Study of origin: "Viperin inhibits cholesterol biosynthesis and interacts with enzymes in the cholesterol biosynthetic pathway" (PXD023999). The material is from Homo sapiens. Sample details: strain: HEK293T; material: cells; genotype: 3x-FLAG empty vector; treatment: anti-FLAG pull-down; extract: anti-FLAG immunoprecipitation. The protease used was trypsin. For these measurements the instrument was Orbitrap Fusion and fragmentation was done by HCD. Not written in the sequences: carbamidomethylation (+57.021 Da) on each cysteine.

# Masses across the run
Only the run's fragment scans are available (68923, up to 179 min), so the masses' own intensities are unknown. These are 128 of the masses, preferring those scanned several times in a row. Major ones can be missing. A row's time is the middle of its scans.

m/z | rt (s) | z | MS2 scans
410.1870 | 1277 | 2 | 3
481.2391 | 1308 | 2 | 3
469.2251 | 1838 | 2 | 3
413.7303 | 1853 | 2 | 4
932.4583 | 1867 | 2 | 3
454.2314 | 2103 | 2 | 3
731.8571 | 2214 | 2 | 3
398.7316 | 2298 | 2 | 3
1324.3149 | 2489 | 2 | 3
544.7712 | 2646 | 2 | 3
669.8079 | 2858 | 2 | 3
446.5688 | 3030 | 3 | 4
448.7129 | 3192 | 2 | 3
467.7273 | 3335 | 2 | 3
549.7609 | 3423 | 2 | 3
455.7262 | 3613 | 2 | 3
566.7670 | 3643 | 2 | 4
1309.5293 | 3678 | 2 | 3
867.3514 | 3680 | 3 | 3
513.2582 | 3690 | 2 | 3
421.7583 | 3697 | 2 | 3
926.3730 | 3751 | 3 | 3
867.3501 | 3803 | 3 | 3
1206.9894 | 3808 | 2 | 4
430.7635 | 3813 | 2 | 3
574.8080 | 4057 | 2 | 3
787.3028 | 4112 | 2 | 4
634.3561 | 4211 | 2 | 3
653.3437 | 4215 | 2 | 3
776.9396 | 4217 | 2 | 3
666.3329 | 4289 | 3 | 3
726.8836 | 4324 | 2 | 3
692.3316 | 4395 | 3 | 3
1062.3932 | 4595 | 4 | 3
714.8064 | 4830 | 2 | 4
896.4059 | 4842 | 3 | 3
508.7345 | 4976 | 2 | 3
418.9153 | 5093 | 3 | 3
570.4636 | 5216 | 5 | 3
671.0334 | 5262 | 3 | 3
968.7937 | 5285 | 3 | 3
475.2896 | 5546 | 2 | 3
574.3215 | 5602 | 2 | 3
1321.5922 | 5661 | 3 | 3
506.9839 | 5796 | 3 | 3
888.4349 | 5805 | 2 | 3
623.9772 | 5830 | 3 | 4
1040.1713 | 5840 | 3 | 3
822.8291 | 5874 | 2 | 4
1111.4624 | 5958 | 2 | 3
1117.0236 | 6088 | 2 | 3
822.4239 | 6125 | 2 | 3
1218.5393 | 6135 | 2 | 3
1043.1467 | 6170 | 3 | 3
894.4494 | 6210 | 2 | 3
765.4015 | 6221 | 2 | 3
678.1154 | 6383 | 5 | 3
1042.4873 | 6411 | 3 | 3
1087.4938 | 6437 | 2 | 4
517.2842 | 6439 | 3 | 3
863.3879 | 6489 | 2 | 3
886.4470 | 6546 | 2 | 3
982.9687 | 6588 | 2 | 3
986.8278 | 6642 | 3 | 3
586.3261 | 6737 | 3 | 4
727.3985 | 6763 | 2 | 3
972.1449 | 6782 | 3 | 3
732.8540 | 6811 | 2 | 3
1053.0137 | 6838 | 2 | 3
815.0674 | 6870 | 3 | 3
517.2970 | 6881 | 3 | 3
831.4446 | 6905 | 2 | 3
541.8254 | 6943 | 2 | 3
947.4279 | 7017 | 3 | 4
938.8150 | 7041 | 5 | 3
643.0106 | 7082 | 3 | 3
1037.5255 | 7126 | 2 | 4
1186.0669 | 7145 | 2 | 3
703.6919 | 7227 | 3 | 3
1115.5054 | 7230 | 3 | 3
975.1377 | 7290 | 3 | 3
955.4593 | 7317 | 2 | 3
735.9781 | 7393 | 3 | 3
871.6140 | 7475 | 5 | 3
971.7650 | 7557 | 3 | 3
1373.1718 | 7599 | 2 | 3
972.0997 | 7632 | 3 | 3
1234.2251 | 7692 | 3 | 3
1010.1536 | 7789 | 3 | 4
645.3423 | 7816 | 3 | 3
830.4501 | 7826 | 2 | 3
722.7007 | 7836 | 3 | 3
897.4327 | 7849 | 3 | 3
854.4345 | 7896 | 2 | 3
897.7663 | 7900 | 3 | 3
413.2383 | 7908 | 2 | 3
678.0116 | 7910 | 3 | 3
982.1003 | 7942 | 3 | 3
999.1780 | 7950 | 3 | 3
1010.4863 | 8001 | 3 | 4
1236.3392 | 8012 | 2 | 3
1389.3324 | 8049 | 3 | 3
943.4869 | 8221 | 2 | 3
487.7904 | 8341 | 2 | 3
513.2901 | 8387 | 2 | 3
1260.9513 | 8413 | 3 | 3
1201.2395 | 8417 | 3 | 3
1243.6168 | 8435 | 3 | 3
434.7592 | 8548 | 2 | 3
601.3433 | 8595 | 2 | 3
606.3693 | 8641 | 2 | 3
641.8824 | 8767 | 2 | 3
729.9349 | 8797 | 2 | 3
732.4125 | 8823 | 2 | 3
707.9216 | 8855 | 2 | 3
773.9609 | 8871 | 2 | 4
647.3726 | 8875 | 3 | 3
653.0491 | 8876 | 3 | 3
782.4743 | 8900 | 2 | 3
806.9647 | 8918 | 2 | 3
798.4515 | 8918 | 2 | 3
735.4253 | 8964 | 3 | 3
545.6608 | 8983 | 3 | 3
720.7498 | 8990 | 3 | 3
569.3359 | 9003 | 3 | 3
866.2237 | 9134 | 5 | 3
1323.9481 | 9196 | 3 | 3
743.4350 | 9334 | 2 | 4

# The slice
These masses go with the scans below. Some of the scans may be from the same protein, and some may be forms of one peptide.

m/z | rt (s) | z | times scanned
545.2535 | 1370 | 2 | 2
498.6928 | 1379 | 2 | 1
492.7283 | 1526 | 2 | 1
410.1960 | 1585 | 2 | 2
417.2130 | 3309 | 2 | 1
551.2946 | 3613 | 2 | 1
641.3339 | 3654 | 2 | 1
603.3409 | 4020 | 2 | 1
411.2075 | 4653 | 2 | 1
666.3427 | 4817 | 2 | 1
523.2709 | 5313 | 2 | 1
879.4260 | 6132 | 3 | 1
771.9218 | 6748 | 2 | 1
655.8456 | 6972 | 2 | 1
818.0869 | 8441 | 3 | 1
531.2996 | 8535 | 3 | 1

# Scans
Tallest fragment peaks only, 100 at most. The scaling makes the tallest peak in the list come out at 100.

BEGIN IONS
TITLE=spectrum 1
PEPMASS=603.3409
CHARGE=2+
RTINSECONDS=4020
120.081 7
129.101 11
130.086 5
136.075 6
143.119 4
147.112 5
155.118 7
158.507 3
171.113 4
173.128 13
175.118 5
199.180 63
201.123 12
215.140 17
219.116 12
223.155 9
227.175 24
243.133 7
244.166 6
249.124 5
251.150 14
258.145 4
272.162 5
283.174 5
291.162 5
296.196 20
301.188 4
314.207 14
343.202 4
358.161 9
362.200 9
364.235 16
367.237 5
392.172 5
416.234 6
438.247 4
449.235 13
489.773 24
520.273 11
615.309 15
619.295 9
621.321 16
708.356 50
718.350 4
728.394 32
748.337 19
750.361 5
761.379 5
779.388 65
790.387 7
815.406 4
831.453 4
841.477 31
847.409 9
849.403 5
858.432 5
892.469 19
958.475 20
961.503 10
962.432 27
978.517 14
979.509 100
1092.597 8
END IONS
Best match: LLSLASTASSQK
Posterior probability: 99%
From: Transcription initiation factor TFIID subunit 2 (TAF2, Q6P1X5)
Peak identities: {"y1-H2O": 129.101, "y1-NH3": 130.086, "y1": 147.112, "internal LS-CO": 173.128, "a2": 199.180, "internal LS": 201.123, "b2": 227.175, "y2-NH3": 258.145, "internal SLA": 272.162, "b3-H2O": 296.196, "b3": 314.207, "y3": 362.200, "y4": 449.235, "y5": 520.273, "y6": 621.321, "y7": 708.356, "y8-H2O": 761.379, "y8": 779.388, "y9": 892.469, "y10-H2O": 961.503, "y10": 979.509, "y11": 1092.597}
Probable co-eluting peptide: LEDVENLGCR (2+, m/z 602.79): y1 175.118, b2 243.133, b3 358.161, y3 392.172, y5 619.295, y6 748.337, y7 847.409, y8 962.432

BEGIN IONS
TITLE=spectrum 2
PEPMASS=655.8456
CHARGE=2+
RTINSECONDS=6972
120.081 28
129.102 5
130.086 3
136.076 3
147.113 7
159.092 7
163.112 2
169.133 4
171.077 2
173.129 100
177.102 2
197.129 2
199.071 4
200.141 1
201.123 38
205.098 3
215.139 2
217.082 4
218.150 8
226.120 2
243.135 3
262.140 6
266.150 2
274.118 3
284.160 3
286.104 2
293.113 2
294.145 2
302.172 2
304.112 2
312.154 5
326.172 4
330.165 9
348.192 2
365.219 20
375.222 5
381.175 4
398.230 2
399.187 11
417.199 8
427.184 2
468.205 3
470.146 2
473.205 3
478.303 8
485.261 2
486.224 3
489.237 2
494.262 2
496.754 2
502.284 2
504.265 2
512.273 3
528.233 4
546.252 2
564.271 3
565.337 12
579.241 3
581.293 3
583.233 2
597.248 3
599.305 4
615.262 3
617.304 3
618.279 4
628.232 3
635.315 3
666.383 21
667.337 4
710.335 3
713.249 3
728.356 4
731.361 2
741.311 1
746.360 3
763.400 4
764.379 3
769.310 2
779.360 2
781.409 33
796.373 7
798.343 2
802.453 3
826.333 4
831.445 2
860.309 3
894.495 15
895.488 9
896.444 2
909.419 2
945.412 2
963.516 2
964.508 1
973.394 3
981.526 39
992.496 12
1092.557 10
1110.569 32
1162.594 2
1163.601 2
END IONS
Best match: SLESLDTSLFAK
Posterior probability: 99%
From: Splicing factor 3A subunit 3 (SF3A3, Q12874)
Peak identities: {"imm F": 120.081, "y1-H2O": 129.102, "y1-NH3": 130.086, "y1": 147.113, "a2": 173.129, "internal ES-H2O": 199.071, "y2-H2O": 200.141, "b2": 201.123, "internal LE-CO": 215.139, "internal ES": 217.082, "y2": 218.150, "internal LE": 243.135, "internal DTS-H2O": 286.104, "a3": 302.172, "internal DTS": 304.112, "b3-H2O": 312.154, "b3": 330.165, "y3-NH3": 348.192, "y3": 365.219, "b4-H2O": 399.187, "b4": 417.199, "y4": 478.303, "b5-H2O": 512.273, "y5": 565.337, "y6": 666.383, "b7": 746.360, "y7-H2O": 763.400, "y7-NH3": 764.379, "y7": 781.409, "y8": 894.495, "y9-H2O": 963.516, "y9-NH3": 964.508, "y9": 981.526, "y10-H2O": 1092.557, "y10": 1110.569}

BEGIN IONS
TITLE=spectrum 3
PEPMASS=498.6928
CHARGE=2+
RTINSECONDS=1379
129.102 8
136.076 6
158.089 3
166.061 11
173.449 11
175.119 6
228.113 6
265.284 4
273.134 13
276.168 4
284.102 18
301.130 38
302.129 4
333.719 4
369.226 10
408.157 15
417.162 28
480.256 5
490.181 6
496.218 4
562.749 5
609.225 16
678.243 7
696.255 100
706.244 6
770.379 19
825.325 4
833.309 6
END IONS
Best match: YHSCCNR
Posterior probability: 99%
From: Nucleolar complex protein 4 homolog (NOC4L, Q9BVI4)
Peak identities: {"imm Y": 136.076, "y1": 175.119, "a2": 273.134, "b2": 301.130, "y6-H2O++": 408.157, "y6++": 417.162, "prec-NH3++": 490.181, "y4": 609.225, "y5-H2O": 678.243, "y5": 696.255, "y6": 833.309}

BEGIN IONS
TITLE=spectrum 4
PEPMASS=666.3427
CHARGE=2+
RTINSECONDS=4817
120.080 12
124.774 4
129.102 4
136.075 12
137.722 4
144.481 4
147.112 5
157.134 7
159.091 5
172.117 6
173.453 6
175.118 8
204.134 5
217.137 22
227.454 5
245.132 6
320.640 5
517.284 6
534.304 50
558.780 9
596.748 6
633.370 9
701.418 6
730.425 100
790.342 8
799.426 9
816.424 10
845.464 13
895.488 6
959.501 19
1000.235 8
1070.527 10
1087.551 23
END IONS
Best match: MIQNDPVPYVR
Posterior probability: 99%
From: Transcription initiation factor TFIID subunit 2 (TAF2, Q6P1X5)
Peak identities: {"imm Y": 136.075, "y1": 175.118, "a2": 217.137, "b2": 245.132, "y4-NH3": 517.284, "y4": 534.304, "y5": 633.370, "y6": 730.425, "y7": 845.464, "y8": 959.501, "y9-NH3": 1070.527, "y9": 1087.551}

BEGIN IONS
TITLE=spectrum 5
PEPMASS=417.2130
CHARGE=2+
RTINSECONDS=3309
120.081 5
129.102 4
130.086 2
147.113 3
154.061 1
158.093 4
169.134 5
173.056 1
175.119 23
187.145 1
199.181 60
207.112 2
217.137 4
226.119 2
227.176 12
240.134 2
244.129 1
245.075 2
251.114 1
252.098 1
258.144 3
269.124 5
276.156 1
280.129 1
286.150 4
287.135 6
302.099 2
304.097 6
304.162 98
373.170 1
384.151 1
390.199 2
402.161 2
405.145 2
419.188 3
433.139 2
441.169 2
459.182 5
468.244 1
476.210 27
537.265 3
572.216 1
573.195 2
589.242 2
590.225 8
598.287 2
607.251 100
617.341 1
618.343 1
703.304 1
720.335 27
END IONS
Best match: LLMGDER
Posterior probability: 99%
From: Corepressor interacting with RBPJ 1 (CIR1, Q86X95)
Peak identities: {"y1-NH3": 158.093, "internal GD": 173.056, "y1": 175.119, "a2": 199.181, "b2": 227.176, "internal DE": 245.075, "y2-H2O": 286.150, "y2-NH3": 287.135, "internal GDE": 302.099, "internal MGD": 304.097, "y2": 304.162, "y3-NH3": 402.161, "y3": 419.188, "internal MGDE": 433.139, "y4-NH3": 459.182, "y4": 476.210, "y5-H2O": 589.242, "y5-NH3": 590.225, "y5": 607.251, "y6-NH3": 703.304, "y6": 720.335}

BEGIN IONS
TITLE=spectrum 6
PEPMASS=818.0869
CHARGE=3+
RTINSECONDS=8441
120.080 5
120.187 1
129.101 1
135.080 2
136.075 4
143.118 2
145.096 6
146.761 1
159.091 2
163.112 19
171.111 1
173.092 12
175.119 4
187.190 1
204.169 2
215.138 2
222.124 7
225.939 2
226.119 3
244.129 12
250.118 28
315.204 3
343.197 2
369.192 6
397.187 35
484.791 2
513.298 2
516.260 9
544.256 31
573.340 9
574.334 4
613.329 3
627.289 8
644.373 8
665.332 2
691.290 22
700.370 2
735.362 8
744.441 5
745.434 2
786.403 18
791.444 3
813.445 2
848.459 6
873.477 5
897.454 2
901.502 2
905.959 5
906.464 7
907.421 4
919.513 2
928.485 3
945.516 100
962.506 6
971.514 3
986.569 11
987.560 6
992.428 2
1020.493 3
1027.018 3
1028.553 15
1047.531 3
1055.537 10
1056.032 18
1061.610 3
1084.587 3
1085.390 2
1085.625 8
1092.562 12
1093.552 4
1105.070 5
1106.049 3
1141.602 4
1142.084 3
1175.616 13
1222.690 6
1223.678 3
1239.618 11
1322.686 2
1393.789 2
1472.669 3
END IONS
Best match: TAAVGEICEEGLHVLEGLAASGLR
Posterior probability: 99%
From: tRNA (guanine(26)-N(2))-dimethyltransferase (TRMT1, Q9NXH9)
Peak identities: {"a2": 145.096, "b2": 173.092, "y1": 175.119, "b3-H2O": 226.119, "b3": 244.129, "a4": 315.204, "b4": 343.197, "y6": 574.334, "y8": 744.441, "y9": 873.477, "y17-NH3++": 897.454, "y17++": 905.959, "y17++ 13C": 906.464, "y18++": 962.506, "y10": 986.569, "y19++": 1027.018, "y20++": 1055.537, "y20++ 13C": 1056.032, "y11": 1085.625, "y21++": 1105.070, "y12": 1222.690}

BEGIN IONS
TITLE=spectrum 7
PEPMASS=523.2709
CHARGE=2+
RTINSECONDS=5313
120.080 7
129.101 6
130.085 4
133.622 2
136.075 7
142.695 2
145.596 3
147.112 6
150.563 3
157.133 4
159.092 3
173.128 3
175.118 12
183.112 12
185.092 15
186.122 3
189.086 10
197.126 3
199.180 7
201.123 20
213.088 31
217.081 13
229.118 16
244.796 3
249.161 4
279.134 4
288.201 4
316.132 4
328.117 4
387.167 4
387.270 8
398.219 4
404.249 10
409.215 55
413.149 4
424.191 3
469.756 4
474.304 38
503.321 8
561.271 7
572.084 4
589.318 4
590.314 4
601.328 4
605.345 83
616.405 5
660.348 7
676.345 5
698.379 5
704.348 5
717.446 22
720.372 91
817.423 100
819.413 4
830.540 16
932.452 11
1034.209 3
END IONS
Best match: IDPDMSVLR
Posterior probability: 99%
From: Transcription initiation factor TFIID subunit 2 (TAF2, Q6P1X5)
Peak identities: {"y1": 175.118, "internal DP-CO": 185.092, "a2": 201.123, "internal DP": 213.088, "b2": 229.118, "y2": 288.201, "y3": 387.270, "y7++": 409.215, "y4": 474.304, "y5": 605.345, "y6": 720.372, "y7": 817.423, "y8": 932.452}
Probable co-eluting peptide: SEITLVGISK (2+, m/z 523.81): y1 147.112, b2 217.081, y4 404.249, y5 503.321, y6 616.405, y7 717.446

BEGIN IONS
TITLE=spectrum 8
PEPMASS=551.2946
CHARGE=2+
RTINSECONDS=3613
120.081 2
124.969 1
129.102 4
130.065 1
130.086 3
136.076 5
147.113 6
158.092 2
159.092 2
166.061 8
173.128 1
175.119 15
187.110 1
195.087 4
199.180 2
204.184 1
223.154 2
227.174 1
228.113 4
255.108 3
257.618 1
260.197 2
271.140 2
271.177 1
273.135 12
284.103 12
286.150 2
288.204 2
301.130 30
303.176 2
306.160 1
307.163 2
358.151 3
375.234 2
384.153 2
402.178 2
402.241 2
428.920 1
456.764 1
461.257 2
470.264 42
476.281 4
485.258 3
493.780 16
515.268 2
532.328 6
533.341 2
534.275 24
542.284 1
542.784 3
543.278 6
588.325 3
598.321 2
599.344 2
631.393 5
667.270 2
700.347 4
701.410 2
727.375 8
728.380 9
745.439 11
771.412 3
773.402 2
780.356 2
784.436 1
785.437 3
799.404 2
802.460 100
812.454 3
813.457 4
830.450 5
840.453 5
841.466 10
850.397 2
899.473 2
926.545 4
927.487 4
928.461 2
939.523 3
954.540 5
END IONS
Best match: DRELWVQR
Posterior probability: 99%
From: Ubiquitin-fold modifier-conjugating enzyme 1 (UFC1, Q9Y3C8)
Peak identities: {"y1-NH3": 158.092, "imm W": 159.092, "y1": 175.119, "b2-NH3": 255.108, "y2-NH3": 286.150, "y2": 303.176, "b3-NH3": 384.153, "y3": 402.241, "y7-NH3++": 485.258, "y7++": 493.780, "prec-H2O++": 542.284, "prec-NH3++": 542.784, "y4": 588.325, "b5": 700.347, "y5": 701.410, "a6": 771.412, "b6": 799.404, "y6-H2O": 812.454, "y6": 830.450, "a7": 899.473, "b7": 927.487}
Probable co-eluting peptide: YHGNVMLLR (2+, m/z 551.80): y2 288.204, b2 301.130, b3 358.151, y4 532.328, y5 631.393, y6 745.439, y7 802.460, y8 939.523

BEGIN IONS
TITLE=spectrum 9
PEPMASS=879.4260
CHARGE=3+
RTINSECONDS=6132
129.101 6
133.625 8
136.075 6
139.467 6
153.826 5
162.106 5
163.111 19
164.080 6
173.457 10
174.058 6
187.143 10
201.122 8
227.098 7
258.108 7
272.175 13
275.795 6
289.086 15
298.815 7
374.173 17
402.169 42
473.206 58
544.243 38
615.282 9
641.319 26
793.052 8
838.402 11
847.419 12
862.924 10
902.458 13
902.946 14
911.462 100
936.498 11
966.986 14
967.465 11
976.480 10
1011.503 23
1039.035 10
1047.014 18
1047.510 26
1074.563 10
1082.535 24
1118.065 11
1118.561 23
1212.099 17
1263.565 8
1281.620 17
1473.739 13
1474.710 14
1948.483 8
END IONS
Best match: (+42.01)-MDLAAAAEPGAGSQHLEVRDEVAEK
Posterior probability: 90%
From: DNA replication licensing factor MCM6 (MCM6, Q14566)
Peak identities: {"y1-H2O": 129.101, "b1": 174.058, "b2": 289.086, "a3": 374.173, "b3": 402.169, "b4": 473.206, "b5": 544.243, "b6": 615.282, "y16++": 862.924, "y17-H2O++": 902.458, "y17-NH3++": 902.946, "y17++": 911.462, "y18-H2O++": 966.986, "y18-NH3++": 967.465, "y19++": 1011.503, "y20++": 1047.014, "y20++ 13C": 1047.510, "y21++": 1082.535, "y22++": 1118.065, "y22++ 13C": 1118.561}

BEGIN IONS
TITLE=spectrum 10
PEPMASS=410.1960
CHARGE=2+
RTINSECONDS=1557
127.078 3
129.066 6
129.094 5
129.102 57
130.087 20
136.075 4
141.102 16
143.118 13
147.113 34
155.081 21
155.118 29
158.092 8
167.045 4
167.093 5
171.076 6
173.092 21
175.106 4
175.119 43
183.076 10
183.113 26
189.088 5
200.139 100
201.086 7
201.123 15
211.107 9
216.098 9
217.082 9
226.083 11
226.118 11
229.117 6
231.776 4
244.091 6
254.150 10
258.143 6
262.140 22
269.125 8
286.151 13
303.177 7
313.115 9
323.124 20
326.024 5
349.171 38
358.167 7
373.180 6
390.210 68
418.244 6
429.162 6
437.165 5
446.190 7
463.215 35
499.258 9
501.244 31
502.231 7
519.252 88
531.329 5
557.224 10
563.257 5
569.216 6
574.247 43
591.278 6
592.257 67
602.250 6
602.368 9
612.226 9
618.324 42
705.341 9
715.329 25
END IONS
Best match: NIENSDK
Posterior probability: 99%
From: BAG family molecular chaperone regulator 2 (BAG2, O95816)
Peak identities: {"y1-H2O": 129.102, "y1-NH3": 130.087, "y1": 147.113, "a2": 200.139, "b2-NH3": 211.107, "y2": 262.140, "y3": 349.171, "y4-NH3": 446.190, "y4": 463.215, "y5-H2O": 574.247, "y5": 592.257, "y6": 705.341}

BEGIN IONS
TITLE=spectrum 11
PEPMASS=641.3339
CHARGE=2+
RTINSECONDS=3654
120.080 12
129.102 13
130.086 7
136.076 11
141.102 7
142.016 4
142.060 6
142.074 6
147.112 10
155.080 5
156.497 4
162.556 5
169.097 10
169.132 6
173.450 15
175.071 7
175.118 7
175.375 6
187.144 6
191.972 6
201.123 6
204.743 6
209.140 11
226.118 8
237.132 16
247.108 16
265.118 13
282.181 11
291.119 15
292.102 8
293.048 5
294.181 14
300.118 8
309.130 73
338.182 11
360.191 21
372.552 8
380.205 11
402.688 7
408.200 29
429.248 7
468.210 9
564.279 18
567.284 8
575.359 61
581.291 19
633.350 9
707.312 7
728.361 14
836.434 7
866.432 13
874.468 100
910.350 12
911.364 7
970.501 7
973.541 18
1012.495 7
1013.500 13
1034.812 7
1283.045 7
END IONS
Best match: NGHVPSDPALFK
Posterior probability: 99%
From: Transcription initiation factor TFIID subunit 2 (TAF2, Q6P1X5)
Peak identities: {"imm F": 120.080, "y1-H2O": 129.102, "y1-NH3": 130.086, "internal PA-CO": 141.102, "y1": 147.112, "internal PA": 169.097, "internal PAL": 282.181, "b3-H2O": 291.119, "b3-NH3": 292.102, "y2": 294.181, "internal PSD": 300.118, "b3": 309.130, "y7-H2O++": 380.205, "b8++": 402.688, "b4": 408.200, "internal PALF": 429.248, "internal PSDPA": 468.210, "y5": 575.359, "internal PSDPAL": 581.291, "b7": 707.312, "y8": 874.468, "y9": 973.541}

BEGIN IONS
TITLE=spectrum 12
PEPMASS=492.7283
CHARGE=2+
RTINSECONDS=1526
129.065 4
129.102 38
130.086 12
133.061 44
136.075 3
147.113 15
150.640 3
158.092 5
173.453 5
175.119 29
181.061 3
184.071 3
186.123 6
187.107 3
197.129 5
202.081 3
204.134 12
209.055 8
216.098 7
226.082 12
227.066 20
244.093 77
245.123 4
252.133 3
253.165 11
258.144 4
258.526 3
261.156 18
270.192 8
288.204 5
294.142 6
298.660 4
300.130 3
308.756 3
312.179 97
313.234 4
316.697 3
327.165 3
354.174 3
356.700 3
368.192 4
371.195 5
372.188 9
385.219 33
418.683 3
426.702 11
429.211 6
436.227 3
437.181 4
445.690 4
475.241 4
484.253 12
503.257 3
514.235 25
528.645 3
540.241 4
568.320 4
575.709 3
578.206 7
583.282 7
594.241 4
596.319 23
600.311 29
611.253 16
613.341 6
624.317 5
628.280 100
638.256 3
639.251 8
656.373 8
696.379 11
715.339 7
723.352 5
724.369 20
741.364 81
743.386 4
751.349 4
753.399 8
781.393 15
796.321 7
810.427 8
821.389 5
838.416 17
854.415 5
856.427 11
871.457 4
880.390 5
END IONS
Best match: DQINSDHR
Posterior probability: 99%
From: Splicing factor 3A subunit 3 (SF3A3, Q12874)
Peak identities: {"y1-NH3": 158.092, "y1": 175.119, "internal NS-H2O": 184.071, "internal NS": 202.081, "a2": 216.098, "b2-H2O": 226.082, "b2-NH3": 227.066, "b2": 244.093, "y2": 312.179, "y7-NH3++": 426.702, "y4": 514.235, "b5-H2O": 540.241, "y5-NH3": 611.253, "y5": 628.280, "y6-H2O": 723.352, "y6": 741.364}
Probable co-eluting peptide: IRDPNQGGK (2+, m/z 492.76): y1 147.113, y2 204.134, y3 261.156, b2 270.192, b3 385.219, y5 503.257, b5 596.319, y6 600.311, y7 715.339, b6 724.369, b7 781.393, b8 838.416

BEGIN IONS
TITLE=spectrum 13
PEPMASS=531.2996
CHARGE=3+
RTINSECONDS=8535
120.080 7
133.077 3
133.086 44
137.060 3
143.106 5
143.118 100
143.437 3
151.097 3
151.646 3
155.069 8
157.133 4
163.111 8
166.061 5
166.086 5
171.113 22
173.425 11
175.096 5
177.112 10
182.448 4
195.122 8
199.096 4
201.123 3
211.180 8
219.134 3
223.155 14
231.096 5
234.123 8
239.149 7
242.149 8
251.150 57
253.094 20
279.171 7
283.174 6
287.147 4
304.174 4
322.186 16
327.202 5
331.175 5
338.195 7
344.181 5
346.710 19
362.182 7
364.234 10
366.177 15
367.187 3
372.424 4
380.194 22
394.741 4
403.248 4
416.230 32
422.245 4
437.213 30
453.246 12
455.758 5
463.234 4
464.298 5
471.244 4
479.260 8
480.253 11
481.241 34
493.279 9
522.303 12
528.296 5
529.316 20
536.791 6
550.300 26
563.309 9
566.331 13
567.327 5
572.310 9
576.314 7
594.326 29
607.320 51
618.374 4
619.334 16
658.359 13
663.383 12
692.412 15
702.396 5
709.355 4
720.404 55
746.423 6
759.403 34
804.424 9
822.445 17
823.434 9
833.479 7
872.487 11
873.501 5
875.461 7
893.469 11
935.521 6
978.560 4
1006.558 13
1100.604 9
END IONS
Best match: GLALHDILTEIHLF
Posterior probability: 99%
From: Replication factor C subunit 5 (RFC5, P40937)
Peak identities: {"imm F": 120.080, "a2": 143.118, "y1": 166.086, "b2": 171.113, "b3": 242.149, "y2": 279.171, "internal ALH": 322.186, "internal LTE": 344.181, "internal EIH-H2O": 362.182, "internal IHL": 364.234, "internal LHD": 366.177, "internal EIH": 380.194, "y3": 416.230, "internal ALHD": 437.213, "internal LHDI": 479.260, "internal TEIH": 481.241, "internal EIHL": 493.279, "y4": 529.316, "b6": 607.320, "y10++": 619.334, "y5": 658.359, "a7": 692.412, "b7-H2O": 702.396, "b7": 720.404, "y6": 759.403, "b8": 833.479, "y7": 872.487, "y9": 1100.604}

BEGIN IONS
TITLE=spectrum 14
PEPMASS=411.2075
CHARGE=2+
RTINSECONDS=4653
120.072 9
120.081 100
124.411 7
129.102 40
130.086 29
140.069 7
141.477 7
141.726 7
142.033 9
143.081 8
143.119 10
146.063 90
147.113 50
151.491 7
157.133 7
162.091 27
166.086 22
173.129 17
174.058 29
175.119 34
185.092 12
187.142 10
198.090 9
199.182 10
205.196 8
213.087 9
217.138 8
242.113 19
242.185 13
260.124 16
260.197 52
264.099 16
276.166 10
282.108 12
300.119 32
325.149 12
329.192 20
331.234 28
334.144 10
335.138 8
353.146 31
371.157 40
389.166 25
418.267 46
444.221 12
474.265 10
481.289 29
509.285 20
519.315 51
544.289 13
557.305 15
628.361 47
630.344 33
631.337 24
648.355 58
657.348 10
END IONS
Best match: (+42.01)-METSALK
Posterior probability: 99%
From: Replication factor C subunit 5 (RFC5, P40937)
Peak identities: {"y1-H2O": 129.102, "y1-NH3": 130.086, "a1": 146.063, "y1": 147.113, "b1": 174.058, "internal TSA-H2O": 242.113, "y2-H2O": 242.185, "internal TSA": 260.124, "y2": 260.197, "y3": 331.234, "internal ETSA": 389.166, "y4": 418.267, "y5": 519.315, "y6-H2O": 630.344, "y6-NH3": 631.337, "y6": 648.355}

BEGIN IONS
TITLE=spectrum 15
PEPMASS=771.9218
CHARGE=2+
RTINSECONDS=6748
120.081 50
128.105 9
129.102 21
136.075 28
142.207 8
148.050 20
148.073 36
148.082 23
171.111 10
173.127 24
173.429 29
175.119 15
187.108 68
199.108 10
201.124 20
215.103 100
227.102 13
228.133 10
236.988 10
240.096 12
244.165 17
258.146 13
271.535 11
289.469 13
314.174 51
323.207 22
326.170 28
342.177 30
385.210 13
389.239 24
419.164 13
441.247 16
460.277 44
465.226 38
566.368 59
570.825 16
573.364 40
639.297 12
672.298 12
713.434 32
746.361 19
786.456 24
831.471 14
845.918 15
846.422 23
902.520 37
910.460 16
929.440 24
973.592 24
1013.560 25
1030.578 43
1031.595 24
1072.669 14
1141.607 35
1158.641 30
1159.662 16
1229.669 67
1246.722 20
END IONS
Best match: DVVAQQESILALEK
Posterior probability: 99%
From: Transcription initiation factor TFIID subunit 2 (TAF2, Q6P1X5)
Peak identities: {"y1-H2O": 129.102, "internal VA": 171.111, "internal SI-CO": 173.127, "a2": 187.108, "internal SI": 201.124, "b2": 215.103, "y2-H2O": 258.146, "b3": 314.174, "b4": 385.210, "y3": 389.239, "y4": 460.277, "y5": 573.364, "y8": 902.520, "y9-NH3": 1013.560, "y9": 1030.578, "y10-NH3": 1141.607, "y10": 1158.641, "y11": 1229.669}

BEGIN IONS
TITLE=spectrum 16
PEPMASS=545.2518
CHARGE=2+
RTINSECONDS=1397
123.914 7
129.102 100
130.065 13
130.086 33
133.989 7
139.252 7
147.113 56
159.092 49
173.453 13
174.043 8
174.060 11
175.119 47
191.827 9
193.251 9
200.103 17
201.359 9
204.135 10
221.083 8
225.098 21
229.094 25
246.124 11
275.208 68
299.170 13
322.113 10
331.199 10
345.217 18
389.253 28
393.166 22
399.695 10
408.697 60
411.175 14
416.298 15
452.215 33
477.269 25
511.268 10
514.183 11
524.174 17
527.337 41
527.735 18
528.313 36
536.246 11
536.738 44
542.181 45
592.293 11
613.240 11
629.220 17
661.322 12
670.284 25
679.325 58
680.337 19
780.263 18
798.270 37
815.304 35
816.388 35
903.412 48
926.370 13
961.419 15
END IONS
Best match: WSHSDSDKK
Posterior probability: 99%
From: Corepressor interacting with RBPJ 1 (CIR1, Q86X95)
Peak identities: {"y1-H2O": 129.102, "y1-NH3": 130.086, "y1": 147.113, "imm W": 159.092, "internal SH": 225.098, "a2": 246.124, "y2": 275.208, "b3-H2O": 393.166, "y7-H2O++": 399.695, "y7++": 408.697, "b3": 411.175, "y8++": 452.215, "y4": 477.269, "prec-H2O++": 536.246, "prec-NH3++": 536.738, "y5": 592.293, "b5": 613.240, "y6-H2O": 661.322, "y6": 679.325, "b7": 815.304, "y7": 816.388, "y8": 903.412, "b8-NH3": 926.370}

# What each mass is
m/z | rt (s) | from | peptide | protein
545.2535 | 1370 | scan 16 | WSHSDSDKK | CIR1
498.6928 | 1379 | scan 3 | YHSCCNR | NOC4L
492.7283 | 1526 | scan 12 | DQINSDHR | SF3A3
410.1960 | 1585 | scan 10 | NIENSDK | BAG2
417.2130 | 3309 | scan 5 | LLMGDER | CIR1
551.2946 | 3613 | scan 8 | DRELWVQR | UFC1
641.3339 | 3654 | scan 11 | NGHVPSDPALFK | TAF2
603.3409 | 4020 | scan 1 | LLSLASTASSQK | TAF2
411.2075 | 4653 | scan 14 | (+42.01)-METSALK | RFC5
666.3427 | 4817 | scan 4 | MIQNDPVPYVR | TAF2
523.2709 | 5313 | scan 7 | IDPDMSVLR | TAF2
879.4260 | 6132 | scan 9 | (+42.01)-MDLAAAAEPGAGSQHLEVRDEVAEK | MCM6
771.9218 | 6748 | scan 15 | DVVAQQESILALEK | TAF2
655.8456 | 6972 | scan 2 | SLESLDTSLFAK | SF3A3
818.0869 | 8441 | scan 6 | TAAVGEICEEGLHVLEGLAASGLR | TRMT1
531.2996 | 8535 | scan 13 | GLALHDILTEIHLF | RFC5

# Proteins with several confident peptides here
- Scans 1, 4, 7, 11 and 15: 5 peptides of Transcription initiation factor TFIID subunit 2 (TAF2, Q6P1X5). These scans cover residues 476-487, 630-638, 658-671, 864-875 and 913-923 of its 1199 residues.
- Scans 2 and 12: 2 peptides of Splicing factor 3A subunit 3 (SF3A3, Q12874). These scans cover residues 35-42 and 292-303 of its 501 residues.
- Scans 5 and 16: 2 peptides of Corepressor interacting with RBPJ 1 (CIR1, Q86X95). These scans cover residues 57-63 and 350-358 of its 450 residues.
- Scans 13 and 14: 2 peptides of Replication factor C subunit 5 (RFC5, P40937). These scans cover residues 1-7 and 274-287 of its 340 residues.